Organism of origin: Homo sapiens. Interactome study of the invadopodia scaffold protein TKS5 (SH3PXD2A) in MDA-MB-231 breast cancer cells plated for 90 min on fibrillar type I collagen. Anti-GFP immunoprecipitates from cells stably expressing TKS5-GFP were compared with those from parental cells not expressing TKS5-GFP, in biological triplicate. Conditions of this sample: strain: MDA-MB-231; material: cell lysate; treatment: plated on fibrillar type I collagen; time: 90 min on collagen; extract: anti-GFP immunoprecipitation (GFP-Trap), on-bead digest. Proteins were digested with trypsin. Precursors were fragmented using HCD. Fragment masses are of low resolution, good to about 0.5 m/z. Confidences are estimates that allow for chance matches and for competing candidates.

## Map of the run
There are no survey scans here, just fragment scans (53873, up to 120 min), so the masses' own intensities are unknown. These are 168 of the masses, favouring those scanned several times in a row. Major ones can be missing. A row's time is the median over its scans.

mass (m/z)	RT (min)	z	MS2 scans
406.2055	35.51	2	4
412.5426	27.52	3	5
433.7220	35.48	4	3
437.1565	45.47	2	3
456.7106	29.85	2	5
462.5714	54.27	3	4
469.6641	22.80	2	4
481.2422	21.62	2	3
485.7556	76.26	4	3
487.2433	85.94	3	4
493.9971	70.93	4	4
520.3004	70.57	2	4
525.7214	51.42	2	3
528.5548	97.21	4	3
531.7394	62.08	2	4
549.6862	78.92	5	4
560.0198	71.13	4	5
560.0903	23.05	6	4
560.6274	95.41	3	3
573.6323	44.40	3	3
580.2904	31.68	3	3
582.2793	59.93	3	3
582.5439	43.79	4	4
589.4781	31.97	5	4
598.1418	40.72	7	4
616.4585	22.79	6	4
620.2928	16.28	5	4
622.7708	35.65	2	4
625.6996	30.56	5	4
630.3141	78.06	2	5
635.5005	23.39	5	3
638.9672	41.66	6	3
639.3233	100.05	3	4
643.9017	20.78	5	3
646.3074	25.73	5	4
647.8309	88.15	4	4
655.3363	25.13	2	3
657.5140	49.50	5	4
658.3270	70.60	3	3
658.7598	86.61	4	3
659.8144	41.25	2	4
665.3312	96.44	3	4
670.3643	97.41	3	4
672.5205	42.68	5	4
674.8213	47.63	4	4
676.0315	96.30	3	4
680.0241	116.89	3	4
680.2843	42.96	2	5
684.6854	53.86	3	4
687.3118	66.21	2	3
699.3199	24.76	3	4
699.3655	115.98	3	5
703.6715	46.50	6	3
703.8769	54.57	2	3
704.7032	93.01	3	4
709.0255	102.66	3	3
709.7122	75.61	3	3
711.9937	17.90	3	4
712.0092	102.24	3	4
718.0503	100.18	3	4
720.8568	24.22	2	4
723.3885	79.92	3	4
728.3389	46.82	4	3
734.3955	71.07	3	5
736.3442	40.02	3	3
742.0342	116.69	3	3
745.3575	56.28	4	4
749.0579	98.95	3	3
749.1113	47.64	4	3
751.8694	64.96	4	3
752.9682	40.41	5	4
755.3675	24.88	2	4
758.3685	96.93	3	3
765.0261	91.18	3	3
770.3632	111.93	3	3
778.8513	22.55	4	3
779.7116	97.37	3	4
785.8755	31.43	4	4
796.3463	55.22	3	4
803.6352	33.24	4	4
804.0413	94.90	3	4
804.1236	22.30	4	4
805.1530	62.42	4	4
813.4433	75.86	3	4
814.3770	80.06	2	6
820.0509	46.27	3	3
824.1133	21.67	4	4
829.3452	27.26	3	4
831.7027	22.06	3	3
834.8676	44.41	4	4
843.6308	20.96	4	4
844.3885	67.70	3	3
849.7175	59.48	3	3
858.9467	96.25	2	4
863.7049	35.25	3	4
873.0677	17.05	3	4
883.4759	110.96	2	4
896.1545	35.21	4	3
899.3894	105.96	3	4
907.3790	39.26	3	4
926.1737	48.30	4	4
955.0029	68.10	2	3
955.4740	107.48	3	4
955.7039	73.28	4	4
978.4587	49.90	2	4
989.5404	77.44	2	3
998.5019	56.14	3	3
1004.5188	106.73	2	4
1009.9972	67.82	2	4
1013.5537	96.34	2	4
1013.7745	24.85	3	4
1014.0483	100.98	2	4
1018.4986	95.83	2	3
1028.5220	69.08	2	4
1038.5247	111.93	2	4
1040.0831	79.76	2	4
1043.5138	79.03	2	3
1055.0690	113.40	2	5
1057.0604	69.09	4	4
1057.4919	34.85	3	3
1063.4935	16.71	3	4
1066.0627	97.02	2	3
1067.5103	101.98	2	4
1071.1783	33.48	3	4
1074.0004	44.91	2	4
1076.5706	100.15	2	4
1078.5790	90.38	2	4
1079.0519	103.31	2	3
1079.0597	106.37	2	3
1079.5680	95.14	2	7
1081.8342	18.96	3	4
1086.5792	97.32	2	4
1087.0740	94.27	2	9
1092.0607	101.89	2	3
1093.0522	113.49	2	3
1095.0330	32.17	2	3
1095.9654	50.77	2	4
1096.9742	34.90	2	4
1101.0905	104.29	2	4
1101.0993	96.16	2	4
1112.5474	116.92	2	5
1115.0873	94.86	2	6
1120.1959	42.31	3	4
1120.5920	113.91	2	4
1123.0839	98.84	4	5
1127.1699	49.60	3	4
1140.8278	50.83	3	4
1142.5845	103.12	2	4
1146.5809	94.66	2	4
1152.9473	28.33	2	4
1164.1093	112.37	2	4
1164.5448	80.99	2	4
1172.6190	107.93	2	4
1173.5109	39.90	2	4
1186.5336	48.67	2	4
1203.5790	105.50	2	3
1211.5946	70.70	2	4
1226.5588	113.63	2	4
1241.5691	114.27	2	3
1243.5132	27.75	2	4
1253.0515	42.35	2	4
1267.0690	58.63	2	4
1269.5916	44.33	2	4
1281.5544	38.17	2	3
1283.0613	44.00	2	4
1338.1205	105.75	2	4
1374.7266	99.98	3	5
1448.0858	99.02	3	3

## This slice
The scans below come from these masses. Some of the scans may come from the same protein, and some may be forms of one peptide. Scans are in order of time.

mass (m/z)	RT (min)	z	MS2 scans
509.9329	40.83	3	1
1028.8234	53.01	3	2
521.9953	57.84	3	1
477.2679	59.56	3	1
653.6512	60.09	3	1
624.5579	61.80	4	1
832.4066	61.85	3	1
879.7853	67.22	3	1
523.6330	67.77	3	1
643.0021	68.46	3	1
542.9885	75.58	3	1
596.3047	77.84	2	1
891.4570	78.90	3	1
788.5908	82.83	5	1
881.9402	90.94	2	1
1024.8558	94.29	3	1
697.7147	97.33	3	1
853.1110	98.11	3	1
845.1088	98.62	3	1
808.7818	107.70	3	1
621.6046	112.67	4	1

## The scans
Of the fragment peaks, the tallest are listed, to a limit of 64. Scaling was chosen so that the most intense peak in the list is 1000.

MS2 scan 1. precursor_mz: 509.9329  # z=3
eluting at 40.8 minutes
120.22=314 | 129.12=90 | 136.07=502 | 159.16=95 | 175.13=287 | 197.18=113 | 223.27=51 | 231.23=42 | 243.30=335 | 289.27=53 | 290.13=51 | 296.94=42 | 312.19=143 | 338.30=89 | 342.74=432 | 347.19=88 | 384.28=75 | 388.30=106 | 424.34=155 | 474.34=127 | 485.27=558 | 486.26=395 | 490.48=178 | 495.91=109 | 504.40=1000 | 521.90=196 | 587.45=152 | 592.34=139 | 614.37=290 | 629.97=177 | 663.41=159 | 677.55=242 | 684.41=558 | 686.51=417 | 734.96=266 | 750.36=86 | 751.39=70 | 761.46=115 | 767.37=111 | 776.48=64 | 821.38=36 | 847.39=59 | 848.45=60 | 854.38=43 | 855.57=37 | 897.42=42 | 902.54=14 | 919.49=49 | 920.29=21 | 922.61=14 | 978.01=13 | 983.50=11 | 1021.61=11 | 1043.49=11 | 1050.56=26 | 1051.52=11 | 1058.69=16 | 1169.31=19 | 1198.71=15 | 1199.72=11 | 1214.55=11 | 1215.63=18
Explained peaks: {"175.13": "y1", "767.37": "y6", "384.28": "y6^2+", "521.90": "y8^2+", "629.97": "y10^2+", "686.51": "y11^2+", "136.07": "b2^2+", "614.37": "b5", "761.46": "b6", "848.45": "b7", "919.49": "b8", "1050.56": "b9", "592.34": "y4-NH3", "663.41": "y5-NH3", "750.36": "y6-NH3", "897.42": "y7-NH3", "129.12": "a1", "677.55": "b11^2+ or y11-H2O^2+", "120.22": "imm(F)", "920.29": "b8 isotope", "1051.52": "b9 isotope"}
Matches: {"RISEQFSAMFRR": "99%"}
Source protein: Tubulin beta-6 chain (TUBB6, Q9BUF5)

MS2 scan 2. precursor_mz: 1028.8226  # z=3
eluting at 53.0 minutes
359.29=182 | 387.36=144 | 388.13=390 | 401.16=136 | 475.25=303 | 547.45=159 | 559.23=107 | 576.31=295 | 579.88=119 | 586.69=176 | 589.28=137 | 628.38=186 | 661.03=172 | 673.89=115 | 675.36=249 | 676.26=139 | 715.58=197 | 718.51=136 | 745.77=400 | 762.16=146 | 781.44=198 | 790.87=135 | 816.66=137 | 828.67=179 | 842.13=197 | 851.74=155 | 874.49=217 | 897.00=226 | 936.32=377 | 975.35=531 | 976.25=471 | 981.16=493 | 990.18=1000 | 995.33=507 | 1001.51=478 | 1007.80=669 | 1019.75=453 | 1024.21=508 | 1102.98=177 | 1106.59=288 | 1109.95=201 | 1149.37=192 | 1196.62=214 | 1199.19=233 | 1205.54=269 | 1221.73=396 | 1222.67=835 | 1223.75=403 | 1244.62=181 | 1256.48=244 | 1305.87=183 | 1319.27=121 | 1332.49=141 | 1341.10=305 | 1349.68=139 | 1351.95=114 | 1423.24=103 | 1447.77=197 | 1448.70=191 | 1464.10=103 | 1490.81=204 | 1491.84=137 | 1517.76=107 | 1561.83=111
Explained peaks: {"388.13": "y4", "475.25": "y5", "576.31": "y6", "675.36": "y7", "874.49": "y9", "975.35": "y10", "1106.59": "y11", "1221.73": "y12", "1349.68": "y13", "1019.75": "y20^2+", "1341.10": "y26^2+", "1490.81": "b14", "745.77": "b14^2+", "1561.83": "b15", "781.44": "b15^2+", "990.18": "b19^2+", "1205.54": "b23^2+", "1305.87": "b25^2+", "559.23": "y6-NH3", "981.16": "b19-H2O^2+", "1196.62": "b23-H2O^2+", "676.26": "y7 isotope", "1491.84": "b14 isotope"}
Matches: {"LGSFGSITRQQEGEASSQDMTAQVTSPSGK": "90%"}
Source protein: Filamin-C (FLNC, Q14315)

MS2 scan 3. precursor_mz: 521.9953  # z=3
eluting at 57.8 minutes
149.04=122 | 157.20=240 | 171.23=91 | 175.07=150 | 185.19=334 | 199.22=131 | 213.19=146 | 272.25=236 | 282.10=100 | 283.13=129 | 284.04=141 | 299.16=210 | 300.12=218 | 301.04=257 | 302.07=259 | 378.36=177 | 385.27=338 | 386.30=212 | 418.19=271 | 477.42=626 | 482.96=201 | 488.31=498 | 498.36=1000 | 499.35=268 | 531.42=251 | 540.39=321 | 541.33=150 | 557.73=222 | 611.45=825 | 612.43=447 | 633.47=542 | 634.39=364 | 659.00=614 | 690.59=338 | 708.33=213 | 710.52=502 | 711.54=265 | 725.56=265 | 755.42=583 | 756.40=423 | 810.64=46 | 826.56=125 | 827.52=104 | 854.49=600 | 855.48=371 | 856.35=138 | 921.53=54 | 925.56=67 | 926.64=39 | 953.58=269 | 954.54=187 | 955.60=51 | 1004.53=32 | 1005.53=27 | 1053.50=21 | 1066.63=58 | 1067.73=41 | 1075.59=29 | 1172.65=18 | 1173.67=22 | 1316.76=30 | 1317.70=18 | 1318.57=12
Explained peaks: {"175.07": "y1", "272.25": "y2", "385.27": "y3", "498.36": "y4", "611.45": "y5", "710.52": "y6", "690.59": "y13^2+", "185.19": "b2", "171.23": "b3^2+", "755.42": "b8", "378.36": "b8^2+", "854.49": "b9", "953.58": "b10", "477.42": "b10^2+", "1066.63": "b11", "157.20": "a2", "925.56": "a10", "499.35": "y4 isotope", "711.54": "y6 isotope", "855.48": "b9 isotope", "954.54": "b10 isotope", "1067.73": "b11 isotope"}
Matches: {"ALRQSAGAVVIILPR": "99%"}
Source protein: BOS complex subunit NCLN (NCLN, Q969V3)

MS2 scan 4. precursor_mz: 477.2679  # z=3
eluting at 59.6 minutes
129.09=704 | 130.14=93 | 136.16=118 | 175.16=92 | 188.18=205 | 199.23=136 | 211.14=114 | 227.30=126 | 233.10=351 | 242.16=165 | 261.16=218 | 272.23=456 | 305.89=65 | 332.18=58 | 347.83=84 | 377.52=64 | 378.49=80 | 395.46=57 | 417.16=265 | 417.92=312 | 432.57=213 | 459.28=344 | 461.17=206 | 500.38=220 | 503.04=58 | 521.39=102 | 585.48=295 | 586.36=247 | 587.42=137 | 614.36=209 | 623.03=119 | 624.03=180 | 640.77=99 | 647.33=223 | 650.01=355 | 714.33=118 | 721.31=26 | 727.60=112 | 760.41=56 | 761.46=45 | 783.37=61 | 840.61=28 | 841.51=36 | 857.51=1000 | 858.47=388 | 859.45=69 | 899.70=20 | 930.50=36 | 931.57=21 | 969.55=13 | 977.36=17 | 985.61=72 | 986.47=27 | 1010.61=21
Explained peaks: {"175.16": "y1", "272.23": "y2", "500.38": "y4", "647.33": "y5", "760.41": "y6", "857.51": "y7", "985.61": "y8", "585.48": "y10^2+", "650.01": "y11^2+", "261.16": "b2", "332.18": "b3", "783.37": "b7", "930.50": "b8", "840.61": "y7-NH3", "233.10": "a2", "858.47": "y7 isotope", "931.57": "b8 isotope", "986.47": "y8 isotope"}
Matches: {"MEALKPLFVEPR": "99%"}
Source protein: Regulator of telomere elongation helicase 1 (RTEL1, Q9NZ71)

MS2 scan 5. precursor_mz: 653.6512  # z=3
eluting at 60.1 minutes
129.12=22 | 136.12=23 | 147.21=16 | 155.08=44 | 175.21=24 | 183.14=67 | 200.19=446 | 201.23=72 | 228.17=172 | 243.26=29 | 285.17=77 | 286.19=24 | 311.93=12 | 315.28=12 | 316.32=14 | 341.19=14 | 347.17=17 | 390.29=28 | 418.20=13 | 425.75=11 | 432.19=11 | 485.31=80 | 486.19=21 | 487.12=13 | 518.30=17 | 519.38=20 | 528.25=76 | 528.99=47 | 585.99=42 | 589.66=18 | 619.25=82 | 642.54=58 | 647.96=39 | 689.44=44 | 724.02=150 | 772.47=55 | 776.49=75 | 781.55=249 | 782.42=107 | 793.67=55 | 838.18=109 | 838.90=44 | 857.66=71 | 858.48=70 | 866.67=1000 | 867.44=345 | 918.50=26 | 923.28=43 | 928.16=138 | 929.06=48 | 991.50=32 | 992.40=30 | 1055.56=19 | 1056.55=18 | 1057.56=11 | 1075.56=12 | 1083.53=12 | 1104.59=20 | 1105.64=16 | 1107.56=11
Explained peaks: {"390.29": "y3", "1055.56": "y8", "528.25": "y8^2+", "585.99": "y9^2+", "724.02": "y11^2+", "781.55": "y12^2+", "838.18": "y13^2+", "866.67": "y14^2+", "923.28": "y15^2+", "228.17": "b2", "285.17": "b3", "129.12": "y1-H2O", "519.38": "y8-H2O^2+", "776.49": "b13-H2O^2+", "200.19": "a2", "485.31": "a5"}
Matches: {"NLGIDFEDIRHMQNEK": "99%"}
Source protein: Aryl hydrocarbon receptor (AHR, P35869)

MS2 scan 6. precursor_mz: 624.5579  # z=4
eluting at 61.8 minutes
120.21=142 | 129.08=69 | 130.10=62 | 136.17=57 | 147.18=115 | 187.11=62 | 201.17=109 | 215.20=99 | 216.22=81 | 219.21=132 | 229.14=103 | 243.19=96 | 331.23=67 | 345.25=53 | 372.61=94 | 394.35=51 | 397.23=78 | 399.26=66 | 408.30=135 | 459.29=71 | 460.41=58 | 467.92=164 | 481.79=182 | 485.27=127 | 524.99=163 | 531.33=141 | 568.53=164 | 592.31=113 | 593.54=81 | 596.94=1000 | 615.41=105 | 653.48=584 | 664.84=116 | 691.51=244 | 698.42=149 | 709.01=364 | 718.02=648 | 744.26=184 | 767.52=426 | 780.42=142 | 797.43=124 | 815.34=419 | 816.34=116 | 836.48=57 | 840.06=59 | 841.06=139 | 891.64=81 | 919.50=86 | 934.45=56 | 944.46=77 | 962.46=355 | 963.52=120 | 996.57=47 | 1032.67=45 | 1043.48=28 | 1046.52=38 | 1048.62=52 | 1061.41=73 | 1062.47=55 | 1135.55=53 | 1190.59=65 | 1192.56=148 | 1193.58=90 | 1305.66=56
Explained peaks: {"147.18": "y1", "331.23": "y3", "345.25": "y6^2+", "919.50": "y8", "1048.62": "y9", "524.99": "y9^2+", "1135.55": "y10", "568.53": "y10^2+", "1192.56": "y11", "596.94": "y11^2+", "1305.66": "y12", "653.48": "y12^2+", "718.02": "y13^2+", "767.52": "y14^2+", "841.06": "y15^2+", "187.11": "b2", "615.41": "b6", "744.26": "b7", "372.61": "b7^2+", "815.34": "b8", "408.30": "b8^2+", "962.46": "b9", "481.79": "b9^2+", "1061.41": "b10", "531.33": "b10^2+", "1190.59": "b11", "129.08": "y1-H2O", "243.19": "y2-NH3", "709.01": "y13-H2O^2+", "797.43": "b8-H2O", "1043.48": "b10-H2O", "934.45": "a9", "120.21": "imm(F)", "816.34": "b8 isotope", "963.52": "b9 isotope", "1062.47": "b10 isotope", "1193.58": "y11 isotope"}
Matches: {"EGRQSGEAFVELGSEDDVKMALK": "99%"}
Source protein: Heterogeneous nuclear ribonucleoprotein F (HNRNPF, P52597)

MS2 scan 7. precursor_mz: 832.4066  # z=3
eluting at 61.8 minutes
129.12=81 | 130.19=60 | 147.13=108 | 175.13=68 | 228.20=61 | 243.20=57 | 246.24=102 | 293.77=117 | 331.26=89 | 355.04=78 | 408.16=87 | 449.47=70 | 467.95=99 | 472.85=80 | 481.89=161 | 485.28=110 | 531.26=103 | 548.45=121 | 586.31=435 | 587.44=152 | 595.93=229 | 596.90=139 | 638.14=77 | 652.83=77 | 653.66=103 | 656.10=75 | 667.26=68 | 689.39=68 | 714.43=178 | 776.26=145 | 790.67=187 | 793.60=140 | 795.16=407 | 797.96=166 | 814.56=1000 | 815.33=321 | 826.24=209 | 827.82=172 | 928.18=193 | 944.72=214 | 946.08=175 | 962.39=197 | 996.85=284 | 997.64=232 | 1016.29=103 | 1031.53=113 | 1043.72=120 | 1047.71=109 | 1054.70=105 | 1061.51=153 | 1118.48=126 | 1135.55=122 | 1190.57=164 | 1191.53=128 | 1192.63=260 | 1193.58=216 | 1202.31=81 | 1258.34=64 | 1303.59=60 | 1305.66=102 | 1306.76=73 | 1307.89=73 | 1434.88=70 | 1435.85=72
Same neutral mass as scan 6, in a different charge state and at about the same time. Shared peaks include that scan's b10^2+, b11, y1, y3, y10, y11, y12 and y12^2+.
Explained peaks: {"147.13": "y1", "331.26": "y3", "689.39": "y6", "1135.55": "y10", "1192.63": "y11", "1305.66": "y12", "653.66": "y12^2+", "1434.88": "y13", "408.16": "b8^2+", "962.39": "b9", "481.89": "b9^2+", "1061.51": "b10", "531.26": "b10^2+", "1190.57": "b11", "595.93": "b11^2+", "1303.59": "b12", "1118.48": "b21^2+", "129.12": "y1-H2O", "243.20": "y2-NH3", "1031.53": "y9-NH3", "1191.53": "b11 isotope", "1193.58": "y11 isotope", "1306.76": "y12 isotope", "1435.85": "y13 isotope"}
Matches: {"EGRQSGEAFVELGSEDDVKMALK": "90%"}
Source protein: Heterogeneous nuclear ribonucleoprotein F (HNRNPF, P52597)

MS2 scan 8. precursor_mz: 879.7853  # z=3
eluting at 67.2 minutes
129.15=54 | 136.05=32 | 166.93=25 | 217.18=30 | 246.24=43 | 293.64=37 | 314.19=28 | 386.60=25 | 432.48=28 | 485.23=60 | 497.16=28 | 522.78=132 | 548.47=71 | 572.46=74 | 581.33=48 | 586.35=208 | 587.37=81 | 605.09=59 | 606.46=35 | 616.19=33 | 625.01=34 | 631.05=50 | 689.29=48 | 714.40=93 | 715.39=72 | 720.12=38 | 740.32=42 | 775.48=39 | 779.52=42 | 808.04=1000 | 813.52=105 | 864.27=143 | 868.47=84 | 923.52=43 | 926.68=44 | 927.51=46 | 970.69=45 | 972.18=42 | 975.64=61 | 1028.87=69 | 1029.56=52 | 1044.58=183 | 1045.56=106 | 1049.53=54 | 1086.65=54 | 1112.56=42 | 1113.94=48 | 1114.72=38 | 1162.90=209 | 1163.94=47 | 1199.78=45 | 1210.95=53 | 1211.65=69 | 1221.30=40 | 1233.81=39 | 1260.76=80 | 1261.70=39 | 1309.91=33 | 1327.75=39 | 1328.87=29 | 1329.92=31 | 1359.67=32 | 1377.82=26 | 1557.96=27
Explained peaks: {"1044.58": "y9", "522.78": "y9^2+", "1260.76": "y11", "631.05": "y11^2+", "1557.96": "y14", "779.52": "y14^2+", "864.27": "y16^2+", "972.18": "y19^2+", "1162.90": "y23^2+", "217.18": "b2", "314.19": "b3", "581.33": "b6", "1377.82": "b15", "1359.67": "b15-H2O", "808.04": "y15^2+ or y24^3+", "1045.56": "y9 isotope", "1261.70": "y11 isotope"}
Matches: {"TDPPAVNGASLGPSISEPDLTSVKER": "90%"}
Source protein: Tyrosine-protein phosphatase non-receptor type 14 (PTPN14, Q15678)

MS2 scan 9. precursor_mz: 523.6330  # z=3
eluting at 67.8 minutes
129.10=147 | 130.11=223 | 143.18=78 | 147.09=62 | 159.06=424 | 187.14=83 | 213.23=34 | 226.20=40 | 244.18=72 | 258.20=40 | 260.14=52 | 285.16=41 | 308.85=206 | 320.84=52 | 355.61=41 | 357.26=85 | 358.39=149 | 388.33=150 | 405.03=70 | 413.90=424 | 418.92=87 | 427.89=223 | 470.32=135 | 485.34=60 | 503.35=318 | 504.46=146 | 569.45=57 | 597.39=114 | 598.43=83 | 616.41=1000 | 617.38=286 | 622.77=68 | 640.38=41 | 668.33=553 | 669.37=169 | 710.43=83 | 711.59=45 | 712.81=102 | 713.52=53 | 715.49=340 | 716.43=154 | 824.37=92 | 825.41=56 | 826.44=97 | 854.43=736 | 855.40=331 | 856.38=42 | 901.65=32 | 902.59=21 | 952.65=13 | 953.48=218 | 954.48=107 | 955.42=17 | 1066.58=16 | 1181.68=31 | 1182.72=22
Explained peaks: {"147.09": "y1", "260.14": "y2", "388.33": "y3", "503.35": "y4", "616.41": "y5", "308.85": "y5^2+", "569.45": "b5", "640.38": "b6", "953.48": "b9", "1066.58": "b10", "1181.68": "b11", "129.10": "y1-H2O", "130.11": "y1-NH3", "485.34": "y4-H2O", "504.46": "y4 isotope", "617.38": "y5 isotope", "954.48": "b9 isotope", "1182.72": "b11 isotope"}
Matches: {"EIQPTAILSLDQIK": "98%"}
Source protein: Protein sprouty homolog 1 (SPRY1, O43609)

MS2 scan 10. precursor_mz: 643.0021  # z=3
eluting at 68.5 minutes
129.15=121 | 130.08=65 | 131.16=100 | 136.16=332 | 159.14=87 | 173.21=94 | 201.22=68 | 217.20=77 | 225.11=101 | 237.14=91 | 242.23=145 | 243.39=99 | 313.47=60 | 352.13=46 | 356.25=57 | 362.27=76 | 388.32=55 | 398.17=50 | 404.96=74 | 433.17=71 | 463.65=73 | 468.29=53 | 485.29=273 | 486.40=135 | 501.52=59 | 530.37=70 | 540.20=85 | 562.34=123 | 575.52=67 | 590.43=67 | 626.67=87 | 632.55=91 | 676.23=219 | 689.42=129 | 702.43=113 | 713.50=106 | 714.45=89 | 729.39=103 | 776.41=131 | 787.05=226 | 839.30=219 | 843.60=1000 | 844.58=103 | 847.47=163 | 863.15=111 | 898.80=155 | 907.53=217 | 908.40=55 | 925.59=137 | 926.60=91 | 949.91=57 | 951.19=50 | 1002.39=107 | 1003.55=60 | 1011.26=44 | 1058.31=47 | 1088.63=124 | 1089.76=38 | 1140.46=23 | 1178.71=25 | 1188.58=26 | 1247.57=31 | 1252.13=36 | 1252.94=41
Explained peaks: {"131.16": "y3^2+", "362.27": "y4", "433.17": "y5", "217.20": "y5^2+", "562.34": "y6", "676.23": "y7", "839.30": "y8", "1002.39": "y9", "1188.58": "y11", "729.39": "y13^2+", "787.05": "y14^2+", "843.60": "y15^2+", "242.23": "b2", "925.59": "b8", "1088.63": "b9", "626.67": "b10^2+", "129.15": "y1-H2O", "225.11": "b2-NH3", "907.53": "y16^2+ or b8-H2O", "136.16": "imm(Y)", "926.60": "b8 isotope", "1003.55": "y9 isotope", "1089.76": "b9 isotope"}
Matches: {"LQLDRISVYYNEATGGK": "99%"}
Source protein: Tubulin beta chain (TUBB, P07437)

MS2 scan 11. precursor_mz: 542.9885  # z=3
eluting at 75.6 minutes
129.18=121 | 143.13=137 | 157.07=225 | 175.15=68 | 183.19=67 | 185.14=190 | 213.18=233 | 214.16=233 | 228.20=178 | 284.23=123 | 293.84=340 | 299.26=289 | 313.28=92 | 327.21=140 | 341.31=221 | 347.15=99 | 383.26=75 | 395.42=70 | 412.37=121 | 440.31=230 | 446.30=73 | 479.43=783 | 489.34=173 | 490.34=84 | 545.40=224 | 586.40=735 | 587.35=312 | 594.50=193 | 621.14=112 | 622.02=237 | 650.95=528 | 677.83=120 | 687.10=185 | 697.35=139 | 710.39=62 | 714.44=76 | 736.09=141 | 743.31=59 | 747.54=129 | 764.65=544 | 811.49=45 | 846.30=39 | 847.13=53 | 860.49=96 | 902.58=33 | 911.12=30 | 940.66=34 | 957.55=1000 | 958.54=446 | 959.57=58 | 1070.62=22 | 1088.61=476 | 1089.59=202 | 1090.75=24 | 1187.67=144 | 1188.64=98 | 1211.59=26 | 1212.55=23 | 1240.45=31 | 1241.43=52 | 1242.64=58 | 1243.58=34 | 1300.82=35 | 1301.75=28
Explained peaks: {"489.34": "y4", "747.54": "y6", "860.49": "y7", "957.55": "y8", "479.43": "y8^2+", "1088.61": "y9", "1187.67": "y10", "594.50": "y10^2+", "1300.82": "y11", "650.95": "y11^2+", "736.09": "y13^2+", "764.65": "y14^2+", "157.07": "b2", "327.21": "b4", "440.31": "b5", "1070.62": "y9-H2O", "299.26": "a4", "412.37": "a5", "129.18": "a2 or y1-H2O", "958.54": "y8 isotope", "1089.59": "y9 isotope", "1188.64": "y10 isotope", "1301.75": "y11 isotope"}
Matches: {"VGGILVMPLEEKLTK": "99%"}
Source protein: Protein-L-isoaspartate O-methyltransferase domain-containing protein 2 (PCMTD2, Q9NV79)

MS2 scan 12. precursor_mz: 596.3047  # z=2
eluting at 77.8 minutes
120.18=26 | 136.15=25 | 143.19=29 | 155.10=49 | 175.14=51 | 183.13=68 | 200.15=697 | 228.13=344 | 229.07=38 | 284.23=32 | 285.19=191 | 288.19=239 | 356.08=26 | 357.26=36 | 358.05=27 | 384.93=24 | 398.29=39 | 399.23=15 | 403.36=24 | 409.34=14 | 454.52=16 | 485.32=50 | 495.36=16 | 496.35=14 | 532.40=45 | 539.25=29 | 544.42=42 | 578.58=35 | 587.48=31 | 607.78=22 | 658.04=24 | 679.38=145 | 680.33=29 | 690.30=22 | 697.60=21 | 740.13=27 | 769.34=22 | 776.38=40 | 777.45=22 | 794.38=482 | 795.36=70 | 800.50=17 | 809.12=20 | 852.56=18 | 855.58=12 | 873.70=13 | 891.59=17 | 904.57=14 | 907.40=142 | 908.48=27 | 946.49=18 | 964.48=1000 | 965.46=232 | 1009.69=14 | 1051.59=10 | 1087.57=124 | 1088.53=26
Compared with scan 5, the neutral mass is about 767.34 Da lighter. The peaks in common include that scan's b2 and b3. Shifted by that mass, divided by the ion's charge: scan 5's y8 to 288.19 (y2 here), y15^2+ to 539.25 (y9^2+ here).
Explained peaks: {"175.14": "y1", "288.19": "y2", "403.36": "y3", "532.40": "y4", "679.38": "y5", "794.38": "y6", "907.40": "y7", "964.48": "y8", "539.25": "y9^2+", "228.13": "b2", "285.19": "b3", "398.29": "b4", "776.38": "y6-H2O", "946.49": "y8-H2O", "200.15": "a2", "485.32": "a5", "587.48": "parent-H2O^2+", "120.18": "imm(F)", "399.23": "b4 isotope", "680.33": "y5 isotope", "795.36": "y6 isotope", "908.48": "y7 isotope", "965.46": "y8 isotope"}
Matches: {"NLGIDFEDIR": "99%"}
Source protein: Aryl hydrocarbon receptor (AHR, P35869)

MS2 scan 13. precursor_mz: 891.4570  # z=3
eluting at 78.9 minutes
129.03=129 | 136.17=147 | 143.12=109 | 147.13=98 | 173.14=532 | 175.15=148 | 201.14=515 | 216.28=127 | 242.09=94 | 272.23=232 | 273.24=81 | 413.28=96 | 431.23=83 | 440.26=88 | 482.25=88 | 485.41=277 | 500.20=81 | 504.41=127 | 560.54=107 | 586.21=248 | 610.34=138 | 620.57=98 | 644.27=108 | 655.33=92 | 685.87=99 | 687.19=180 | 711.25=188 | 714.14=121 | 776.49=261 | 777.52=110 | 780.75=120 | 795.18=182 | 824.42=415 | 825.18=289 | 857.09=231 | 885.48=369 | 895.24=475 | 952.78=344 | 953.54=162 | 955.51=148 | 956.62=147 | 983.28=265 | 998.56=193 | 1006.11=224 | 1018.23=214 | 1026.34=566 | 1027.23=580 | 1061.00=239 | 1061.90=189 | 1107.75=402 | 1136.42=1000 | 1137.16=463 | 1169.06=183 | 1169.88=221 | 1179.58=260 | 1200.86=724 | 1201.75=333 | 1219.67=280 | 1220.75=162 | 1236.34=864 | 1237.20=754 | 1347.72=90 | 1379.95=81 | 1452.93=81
Explained peaks: {"147.13": "y1", "1219.67": "y10", "610.34": "y10^2+", "895.24": "y16^2+", "952.78": "y17^2+", "1026.34": "y18^2+", "1107.75": "y19^2+", "1136.42": "y20^2+", "1200.86": "y21^2+", "1236.34": "y22^2+", "201.14": "b2", "272.23": "b3", "1452.93": "b14", "129.03": "y1-H2O", "440.26": "b5-H2O", "173.14": "a2", "824.42": "y14^2+ or y22^3+", "885.48": "parent-H2O^3+", "136.17": "imm(Y)", "1220.75": "y10 isotope"}
Matches: {"SLAEGYFDAAGRLTPEFSQRLTNK with an M+1 precursor": "98%"}
Source protein: Glutathione S-transferase LANCL1 (LANCL1, O43813)

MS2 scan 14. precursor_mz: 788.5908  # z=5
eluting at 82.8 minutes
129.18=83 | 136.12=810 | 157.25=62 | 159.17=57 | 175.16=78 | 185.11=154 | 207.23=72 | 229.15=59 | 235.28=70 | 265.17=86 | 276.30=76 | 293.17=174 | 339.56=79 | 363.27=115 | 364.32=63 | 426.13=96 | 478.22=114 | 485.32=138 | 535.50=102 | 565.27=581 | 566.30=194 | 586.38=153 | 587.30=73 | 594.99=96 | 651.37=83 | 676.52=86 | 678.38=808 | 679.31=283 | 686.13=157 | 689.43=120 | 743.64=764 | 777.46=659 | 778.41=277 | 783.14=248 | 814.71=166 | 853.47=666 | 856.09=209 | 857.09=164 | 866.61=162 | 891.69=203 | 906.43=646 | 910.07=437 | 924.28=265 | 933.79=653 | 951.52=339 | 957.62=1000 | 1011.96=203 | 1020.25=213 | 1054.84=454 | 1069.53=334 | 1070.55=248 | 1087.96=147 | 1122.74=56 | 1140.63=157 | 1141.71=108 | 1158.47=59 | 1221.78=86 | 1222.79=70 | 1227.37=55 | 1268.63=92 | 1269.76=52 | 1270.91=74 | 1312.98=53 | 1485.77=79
Explained peaks: {"276.30": "y2", "363.27": "y3", "478.22": "y4", "565.27": "y5", "678.38": "y6", "339.56": "y6^2+", "777.46": "y7", "906.43": "y8", "1069.53": "y9", "535.50": "y9^2+", "1268.63": "y12", "1227.37": "y22^2+", "185.11": "b2", "676.52": "b6", "686.13": "b12^2+", "1485.77": "b13", "856.09": "b15^2+", "891.69": "b16^2+", "1020.25": "b18^2+", "1221.78": "b21^2+", "853.47": "b22^3+", "910.07": "b24^3+", "933.79": "b25^3+", "957.62": "b26^3+", "1054.84": "b28^3+", "129.18": "y1-H2O", "157.25": "a2", "743.64": "b13^2+ or y20^3+", "1140.63": "y10 or b10-H2O", "136.12": "imm(Y)", "566.30": "y5 isotope", "679.31": "y6 isotope", "778.41": "y7 isotope", "1070.55": "y9 isotope", "1269.76": "y12 isotope"}
Matches: {"LALQLHPDRNPDDPQAQEKFQDLGAAYEVLSDSEK with an M+1 precursor": "90%"}
Source protein: DnaJ homolog subfamily B member 11 (DNAJB11, Q9UBS4)

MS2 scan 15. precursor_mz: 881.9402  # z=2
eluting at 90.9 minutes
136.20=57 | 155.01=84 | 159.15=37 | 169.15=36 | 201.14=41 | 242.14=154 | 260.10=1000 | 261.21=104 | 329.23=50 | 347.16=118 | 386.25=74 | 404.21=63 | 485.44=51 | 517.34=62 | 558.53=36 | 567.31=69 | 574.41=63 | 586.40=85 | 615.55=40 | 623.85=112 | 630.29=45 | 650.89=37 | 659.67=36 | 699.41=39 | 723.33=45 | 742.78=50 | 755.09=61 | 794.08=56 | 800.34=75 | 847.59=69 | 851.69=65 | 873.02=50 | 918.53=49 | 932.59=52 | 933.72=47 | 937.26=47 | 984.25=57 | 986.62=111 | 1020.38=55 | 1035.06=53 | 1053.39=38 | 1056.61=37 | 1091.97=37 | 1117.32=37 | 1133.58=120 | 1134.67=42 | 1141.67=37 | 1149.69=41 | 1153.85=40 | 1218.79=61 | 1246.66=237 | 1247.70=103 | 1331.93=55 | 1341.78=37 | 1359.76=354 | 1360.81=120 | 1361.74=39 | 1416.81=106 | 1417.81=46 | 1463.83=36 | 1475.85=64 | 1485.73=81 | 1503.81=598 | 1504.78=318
Explained peaks: {"260.10": "y3", "347.16": "y4", "404.21": "y5", "517.34": "y6", "630.29": "y7", "1149.69": "y11", "1463.83": "y14", "201.14": "b2", "800.34": "b8", "986.62": "b9", "1133.58": "b10", "1246.66": "b11", "623.85": "b11^2+", "1359.76": "b12", "1416.81": "b13", "1503.81": "b14", "242.14": "y3-H2O", "329.23": "y4-H2O", "386.25": "y5-H2O", "1341.78": "b12-H2O", "1485.73": "b14-H2O", "586.40": "a6", "1475.85": "a14", "873.02": "parent-H2O^2+", "159.15": "imm(W)", "1134.67": "b10 isotope", "1247.70": "b11 isotope", "1360.81": "b12 isotope", "1417.81": "b13 isotope", "1504.78": "b14 isotope"}
Matches: {"EAVSARGEWFLLGSPGS": "99%"}
Source protein: MMS19 nucleotide excision repair protein homolog (MMS19, Q96T76)

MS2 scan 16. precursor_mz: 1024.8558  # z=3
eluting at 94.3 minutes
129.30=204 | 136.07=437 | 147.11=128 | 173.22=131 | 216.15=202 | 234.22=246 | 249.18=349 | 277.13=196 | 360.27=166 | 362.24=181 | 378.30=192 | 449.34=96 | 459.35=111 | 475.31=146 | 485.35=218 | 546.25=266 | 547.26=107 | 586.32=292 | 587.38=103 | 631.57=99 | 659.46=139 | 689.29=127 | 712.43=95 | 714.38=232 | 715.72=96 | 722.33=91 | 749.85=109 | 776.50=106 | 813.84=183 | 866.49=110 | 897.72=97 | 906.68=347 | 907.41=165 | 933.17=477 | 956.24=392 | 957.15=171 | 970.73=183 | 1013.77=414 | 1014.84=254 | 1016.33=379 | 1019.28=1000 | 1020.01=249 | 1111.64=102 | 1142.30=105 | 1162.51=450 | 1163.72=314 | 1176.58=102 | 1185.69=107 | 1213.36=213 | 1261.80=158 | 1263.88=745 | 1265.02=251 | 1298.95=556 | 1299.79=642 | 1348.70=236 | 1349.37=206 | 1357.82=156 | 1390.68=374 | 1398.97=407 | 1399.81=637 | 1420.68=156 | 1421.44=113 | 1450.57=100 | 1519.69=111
Explained peaks: {"147.11": "y1", "234.22": "y2", "362.24": "y3", "475.31": "y4", "546.25": "y5", "659.46": "y6", "1162.51": "y10", "1261.80": "y11", "1390.68": "y12", "1298.95": "y23^2+", "1398.97": "y25^2+", "933.17": "y25^3+", "277.13": "b2", "378.30": "b3", "712.43": "b13^2+", "906.68": "b16^2+", "956.24": "b17^2+", "1013.77": "b18^2+", "1142.30": "b20^2+", "1299.79": "b23^2+", "1420.68": "b25^2+", "216.15": "y2-H2O", "360.27": "b3-H2O", "897.72": "b16-H2O^2+", "249.18": "a2", "449.34": "a4", "136.07": "imm(Y)", "547.26": "y5 isotope"}
Matches: {"YLTVATVFRGPMSMKEVDEQMLAIQSK": "99%"}
Source protein: Tubulin beta-6 chain (TUBB6, Q9BUF5)

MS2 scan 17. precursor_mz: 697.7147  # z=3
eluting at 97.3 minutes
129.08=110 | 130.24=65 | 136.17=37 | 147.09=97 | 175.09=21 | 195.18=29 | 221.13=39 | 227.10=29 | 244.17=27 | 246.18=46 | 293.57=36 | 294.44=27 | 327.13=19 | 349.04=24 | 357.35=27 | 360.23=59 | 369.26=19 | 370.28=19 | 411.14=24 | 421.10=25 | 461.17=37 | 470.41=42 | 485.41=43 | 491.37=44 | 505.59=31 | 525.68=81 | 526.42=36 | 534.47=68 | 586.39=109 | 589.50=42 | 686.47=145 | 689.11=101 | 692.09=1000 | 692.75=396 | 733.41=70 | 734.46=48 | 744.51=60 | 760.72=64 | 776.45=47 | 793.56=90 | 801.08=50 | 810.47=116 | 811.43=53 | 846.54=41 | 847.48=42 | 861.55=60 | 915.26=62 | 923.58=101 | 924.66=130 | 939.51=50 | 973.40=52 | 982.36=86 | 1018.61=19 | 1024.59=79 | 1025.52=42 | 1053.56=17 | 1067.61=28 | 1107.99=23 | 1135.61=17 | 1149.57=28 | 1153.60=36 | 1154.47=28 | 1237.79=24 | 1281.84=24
Explained peaks: {"147.09": "y1", "246.18": "y2", "360.23": "y3", "491.37": "y4", "733.41": "y6", "861.55": "y7", "1024.59": "y8", "1153.60": "y9", "924.66": "y15^2+", "982.36": "y16^2+", "244.17": "b2", "810.47": "b7", "1067.61": "b9", "744.51": "b12^2+", "801.08": "b13^2+", "923.58": "b15^2+", "129.08": "y1-H2O", "586.39": "y5-H2O", "689.11": "y11-H2O^2+", "227.10": "b2-NH3", "793.56": "b7-NH3", "525.68": "b9-H2O^2+ or b9-NH3^2+", "692.09": "parent-H2O^3+", "136.17": "imm(Y)", "811.43": "b7 isotope", "1025.52": "y8 isotope", "1154.47": "y9 isotope"}
Matches: {"QDLARLLKEYQELMNVK": "99%"}
Source protein: Keratin, type II cytoskeletal 6C (KRT6C, P48668) (or a close relative), a common contaminant

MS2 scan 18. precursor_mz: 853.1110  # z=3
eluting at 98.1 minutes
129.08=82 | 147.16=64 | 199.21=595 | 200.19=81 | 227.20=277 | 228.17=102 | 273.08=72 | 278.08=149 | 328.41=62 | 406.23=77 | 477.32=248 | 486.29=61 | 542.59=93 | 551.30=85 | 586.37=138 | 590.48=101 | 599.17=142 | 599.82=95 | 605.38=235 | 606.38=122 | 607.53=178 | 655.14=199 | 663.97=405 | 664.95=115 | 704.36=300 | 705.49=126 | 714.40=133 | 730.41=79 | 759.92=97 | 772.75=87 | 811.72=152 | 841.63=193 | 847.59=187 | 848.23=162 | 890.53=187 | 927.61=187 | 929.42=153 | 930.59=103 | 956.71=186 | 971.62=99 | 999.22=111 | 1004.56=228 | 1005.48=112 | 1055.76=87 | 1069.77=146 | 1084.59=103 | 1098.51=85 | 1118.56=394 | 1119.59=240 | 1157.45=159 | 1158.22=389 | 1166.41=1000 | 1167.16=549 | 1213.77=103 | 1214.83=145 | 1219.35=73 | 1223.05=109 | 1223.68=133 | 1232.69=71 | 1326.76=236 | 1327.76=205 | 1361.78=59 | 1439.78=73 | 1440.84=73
Explained peaks: {"147.16": "y1", "278.08": "y2", "406.23": "y3", "477.32": "y4", "605.38": "y5", "704.36": "y6", "890.53": "y7", "1004.56": "y8", "1118.56": "y9", "1166.41": "y20^2+", "1223.05": "y21^2+", "227.20": "b2", "328.41": "b3", "586.37": "b6", "841.63": "b8", "956.71": "b9", "1069.77": "b10", "599.82": "b11^2+", "1326.76": "b12", "663.97": "b12^2+", "1439.78": "b13", "927.61": "b16^2+", "129.08": "y1-H2O", "590.48": "b11-H2O^2+", "655.14": "b12-H2O^2+", "199.21": "a2", "1213.77": "y21-H2O^2+ or y10-H2O", "606.38": "y5 isotope", "705.49": "y6 isotope", "1005.48": "y8 isotope", "1119.59": "y9 isotope", "1327.76": "b12 isotope", "1440.84": "b13 isotope"}
Matches: {"ILTGNSRVDLQEINNWVQAQMK": "99%"}
Source protein: Pigment epithelium-derived factor (SERPINF1, Q95121, Bos taurus), a common contaminant

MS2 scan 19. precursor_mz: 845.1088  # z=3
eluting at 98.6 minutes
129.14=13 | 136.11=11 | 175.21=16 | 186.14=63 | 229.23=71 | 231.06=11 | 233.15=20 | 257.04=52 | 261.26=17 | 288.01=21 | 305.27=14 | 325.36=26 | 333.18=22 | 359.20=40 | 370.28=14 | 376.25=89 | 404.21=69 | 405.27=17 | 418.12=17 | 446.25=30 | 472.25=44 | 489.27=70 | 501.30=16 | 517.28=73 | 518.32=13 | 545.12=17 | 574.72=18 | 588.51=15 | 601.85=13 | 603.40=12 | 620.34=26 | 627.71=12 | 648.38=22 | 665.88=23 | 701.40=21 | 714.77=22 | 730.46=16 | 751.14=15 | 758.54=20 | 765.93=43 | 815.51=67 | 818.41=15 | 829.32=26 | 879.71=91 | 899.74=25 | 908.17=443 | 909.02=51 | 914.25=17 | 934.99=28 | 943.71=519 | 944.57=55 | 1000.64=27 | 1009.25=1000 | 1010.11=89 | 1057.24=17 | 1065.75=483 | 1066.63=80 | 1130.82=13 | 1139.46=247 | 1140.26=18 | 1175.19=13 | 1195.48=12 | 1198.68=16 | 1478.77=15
Explained peaks: {"665.88": "y11^2+", "765.93": "y13^2+", "815.51": "y14^2+", "879.71": "y15^2+", "908.17": "y16^2+", "943.71": "y17^2+", "1009.25": "y18^2+", "1065.75": "y19^2+", "1139.46": "y20^2+", "186.14": "b3", "257.04": "b4", "404.21": "b5", "517.28": "b6", "648.38": "b7", "829.32": "b17^2+", "701.40": "b8-H2O", "229.23": "a4", "376.25": "a5", "489.27": "a6", "620.34": "a7", "405.27": "b5 isotope", "518.32": "b6 isotope"}
Matches: {"AGGAFLMAGQVAEQLRGFNAQLQR": "99%"}
Source protein: Laminin subunit beta-3 (LAMB3, Q13751)

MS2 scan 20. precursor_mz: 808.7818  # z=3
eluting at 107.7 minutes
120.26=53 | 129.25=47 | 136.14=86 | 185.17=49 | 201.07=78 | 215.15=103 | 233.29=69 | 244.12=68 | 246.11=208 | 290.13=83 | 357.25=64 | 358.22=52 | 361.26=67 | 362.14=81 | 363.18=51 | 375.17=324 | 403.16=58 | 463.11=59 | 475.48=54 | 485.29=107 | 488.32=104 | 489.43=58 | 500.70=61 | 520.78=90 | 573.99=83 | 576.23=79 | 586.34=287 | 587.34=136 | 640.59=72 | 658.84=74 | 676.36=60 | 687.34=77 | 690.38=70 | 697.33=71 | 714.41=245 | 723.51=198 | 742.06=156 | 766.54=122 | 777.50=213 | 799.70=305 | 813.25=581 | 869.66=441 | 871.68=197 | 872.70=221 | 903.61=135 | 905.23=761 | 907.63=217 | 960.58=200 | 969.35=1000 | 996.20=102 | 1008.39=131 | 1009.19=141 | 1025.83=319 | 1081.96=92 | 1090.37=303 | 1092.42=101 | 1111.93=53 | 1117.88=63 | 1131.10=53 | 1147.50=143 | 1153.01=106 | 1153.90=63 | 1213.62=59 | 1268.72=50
Explained peaks: {"576.23": "y5", "903.61": "y8", "1213.62": "y11", "742.06": "y13^2+", "777.50": "y14^2+", "813.25": "y15^2+", "869.66": "y16^2+", "905.23": "y17^2+", "969.35": "y18^2+", "1025.83": "y19^2+", "1090.37": "y20^2+", "1147.50": "y21^2+", "246.11": "b2", "375.17": "b3", "488.32": "b4", "687.34": "b6", "871.68": "b8", "129.25": "y1-H2O", "357.25": "b3-H2O"}
Matches: {"MNEIQAIAARLPNVDLVLSQTK": "99%"}
Source protein: Laminin subunit beta-3 (LAMB3, Q13751)

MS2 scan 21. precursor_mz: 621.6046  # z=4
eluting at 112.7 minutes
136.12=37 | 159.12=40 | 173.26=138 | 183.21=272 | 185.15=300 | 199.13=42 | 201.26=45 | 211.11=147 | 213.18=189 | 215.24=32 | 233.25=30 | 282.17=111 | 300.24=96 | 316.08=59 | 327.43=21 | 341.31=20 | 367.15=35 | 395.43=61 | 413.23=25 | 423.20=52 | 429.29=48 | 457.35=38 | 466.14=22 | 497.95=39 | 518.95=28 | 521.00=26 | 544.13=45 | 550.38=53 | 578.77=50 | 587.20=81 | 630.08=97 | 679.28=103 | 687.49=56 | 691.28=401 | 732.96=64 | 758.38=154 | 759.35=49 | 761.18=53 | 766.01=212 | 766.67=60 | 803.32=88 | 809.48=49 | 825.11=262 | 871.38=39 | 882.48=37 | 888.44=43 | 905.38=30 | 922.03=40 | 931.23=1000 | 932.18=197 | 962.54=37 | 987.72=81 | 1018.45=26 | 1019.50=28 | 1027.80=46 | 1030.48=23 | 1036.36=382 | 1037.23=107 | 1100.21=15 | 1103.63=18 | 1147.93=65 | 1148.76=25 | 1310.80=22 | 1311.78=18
Explained peaks: {"758.38": "y5", "871.38": "y6", "1310.80": "y9", "825.11": "y12^2+", "882.48": "y13^2+", "931.23": "y14^2+", "987.72": "y15^2+", "1036.36": "y16^2+", "691.28": "y16^3+", "213.18": "b2", "300.24": "b3", "413.23": "b4", "587.20": "b11^2+", "922.03": "y14-H2O^2+", "282.17": "b3-H2O", "185.15": "a2", "136.12": "imm(Y)", "759.35": "y5 isotope", "1311.78": "y9 isotope"}
Matches: {"VLSLPLPDPLKYYLLYYREK": "99%"}
Source protein: Protein-L-isoaspartate O-methyltransferase domain-containing protein 2 (PCMTD2, Q9NV79)

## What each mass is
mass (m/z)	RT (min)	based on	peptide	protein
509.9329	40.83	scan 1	RISEQFSAMFRR	TUBB6
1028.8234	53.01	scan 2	LGSFGSITRQQEGEASSQDMTAQVTSPSGK	FLNC
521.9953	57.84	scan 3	ALRQSAGAVVIILPR	NCLN
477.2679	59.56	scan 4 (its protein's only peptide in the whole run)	MEALKPLFVEPR	RTEL1 (rests on one peptide)
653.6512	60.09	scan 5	NLGIDFEDIRHMQNEK	AHR
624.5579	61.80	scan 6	EGRQSGEAFVELGSEDDVKMALK	HNRNPF
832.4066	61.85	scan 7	EGRQSGEAFVELGSEDDVKMALK	HNRNPF
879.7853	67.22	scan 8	TDPPAVNGASLGPSISEPDLTSVKER	PTPN14
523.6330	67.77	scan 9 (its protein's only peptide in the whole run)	EIQPTAILSLDQIK	SPRY1 (rests on one peptide)
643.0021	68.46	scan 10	LQLDRISVYYNEATGGK	TUBB
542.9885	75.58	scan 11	VGGILVMPLEEKLTK	PCMTD2
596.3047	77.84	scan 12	NLGIDFEDIR	AHR
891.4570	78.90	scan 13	SLAEGYFDAAGRLTPEFSQRLTNK with an M+1 precursor	LANCL1
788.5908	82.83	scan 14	LALQLHPDRNPDDPQAQEKFQDLGAAYEVLSDSEK with an M+1 precursor	DNAJB11
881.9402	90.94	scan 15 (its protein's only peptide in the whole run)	EAVSARGEWFLLGSPGS	MMS19 (rests on one peptide)
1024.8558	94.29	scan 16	YLTVATVFRGPMSMKEVDEQMLAIQSK	TUBB6
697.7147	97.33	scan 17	QDLARLLKEYQELMNVK	KRT6C (or a close relative), a contaminant
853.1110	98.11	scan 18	ILTGNSRVDLQEINNWVQAQMK	SERPINF1 of Bos taurus, a contaminant
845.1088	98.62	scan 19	AGGAFLMAGQVAEQLRGFNAQLQR	LAMB3
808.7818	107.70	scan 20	MNEIQAIAARLPNVDLVLSQTK	LAMB3
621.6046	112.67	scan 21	VLSLPLPDPLKYYLLYYREK	PCMTD2

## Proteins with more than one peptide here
- Scans 1 and 16: 2 peptides of Tubulin beta-6 chain (TUBB6, Q9BUF5). These scans cover residues 310-336 and 380-391 of its 446 residues.
- Scans 5 and 12: 2 peptides of Aryl hydrocarbon receptor (AHR, P35869). These scans cover residues 545-560 of its 848 residues.
- Scans 11 and 21: 2 peptides of Protein-L-isoaspartate O-methyltransferase domain-containing protein 2 (PCMTD2, Q9NV79). These scans cover residues 183-197 and 342-361 of its 361 residues.
- Scans 19 and 20: 2 peptides of Laminin subunit beta-3 (LAMB3, Q13751). These scans cover residues 825-848 and 932-953 of its 1172 residues.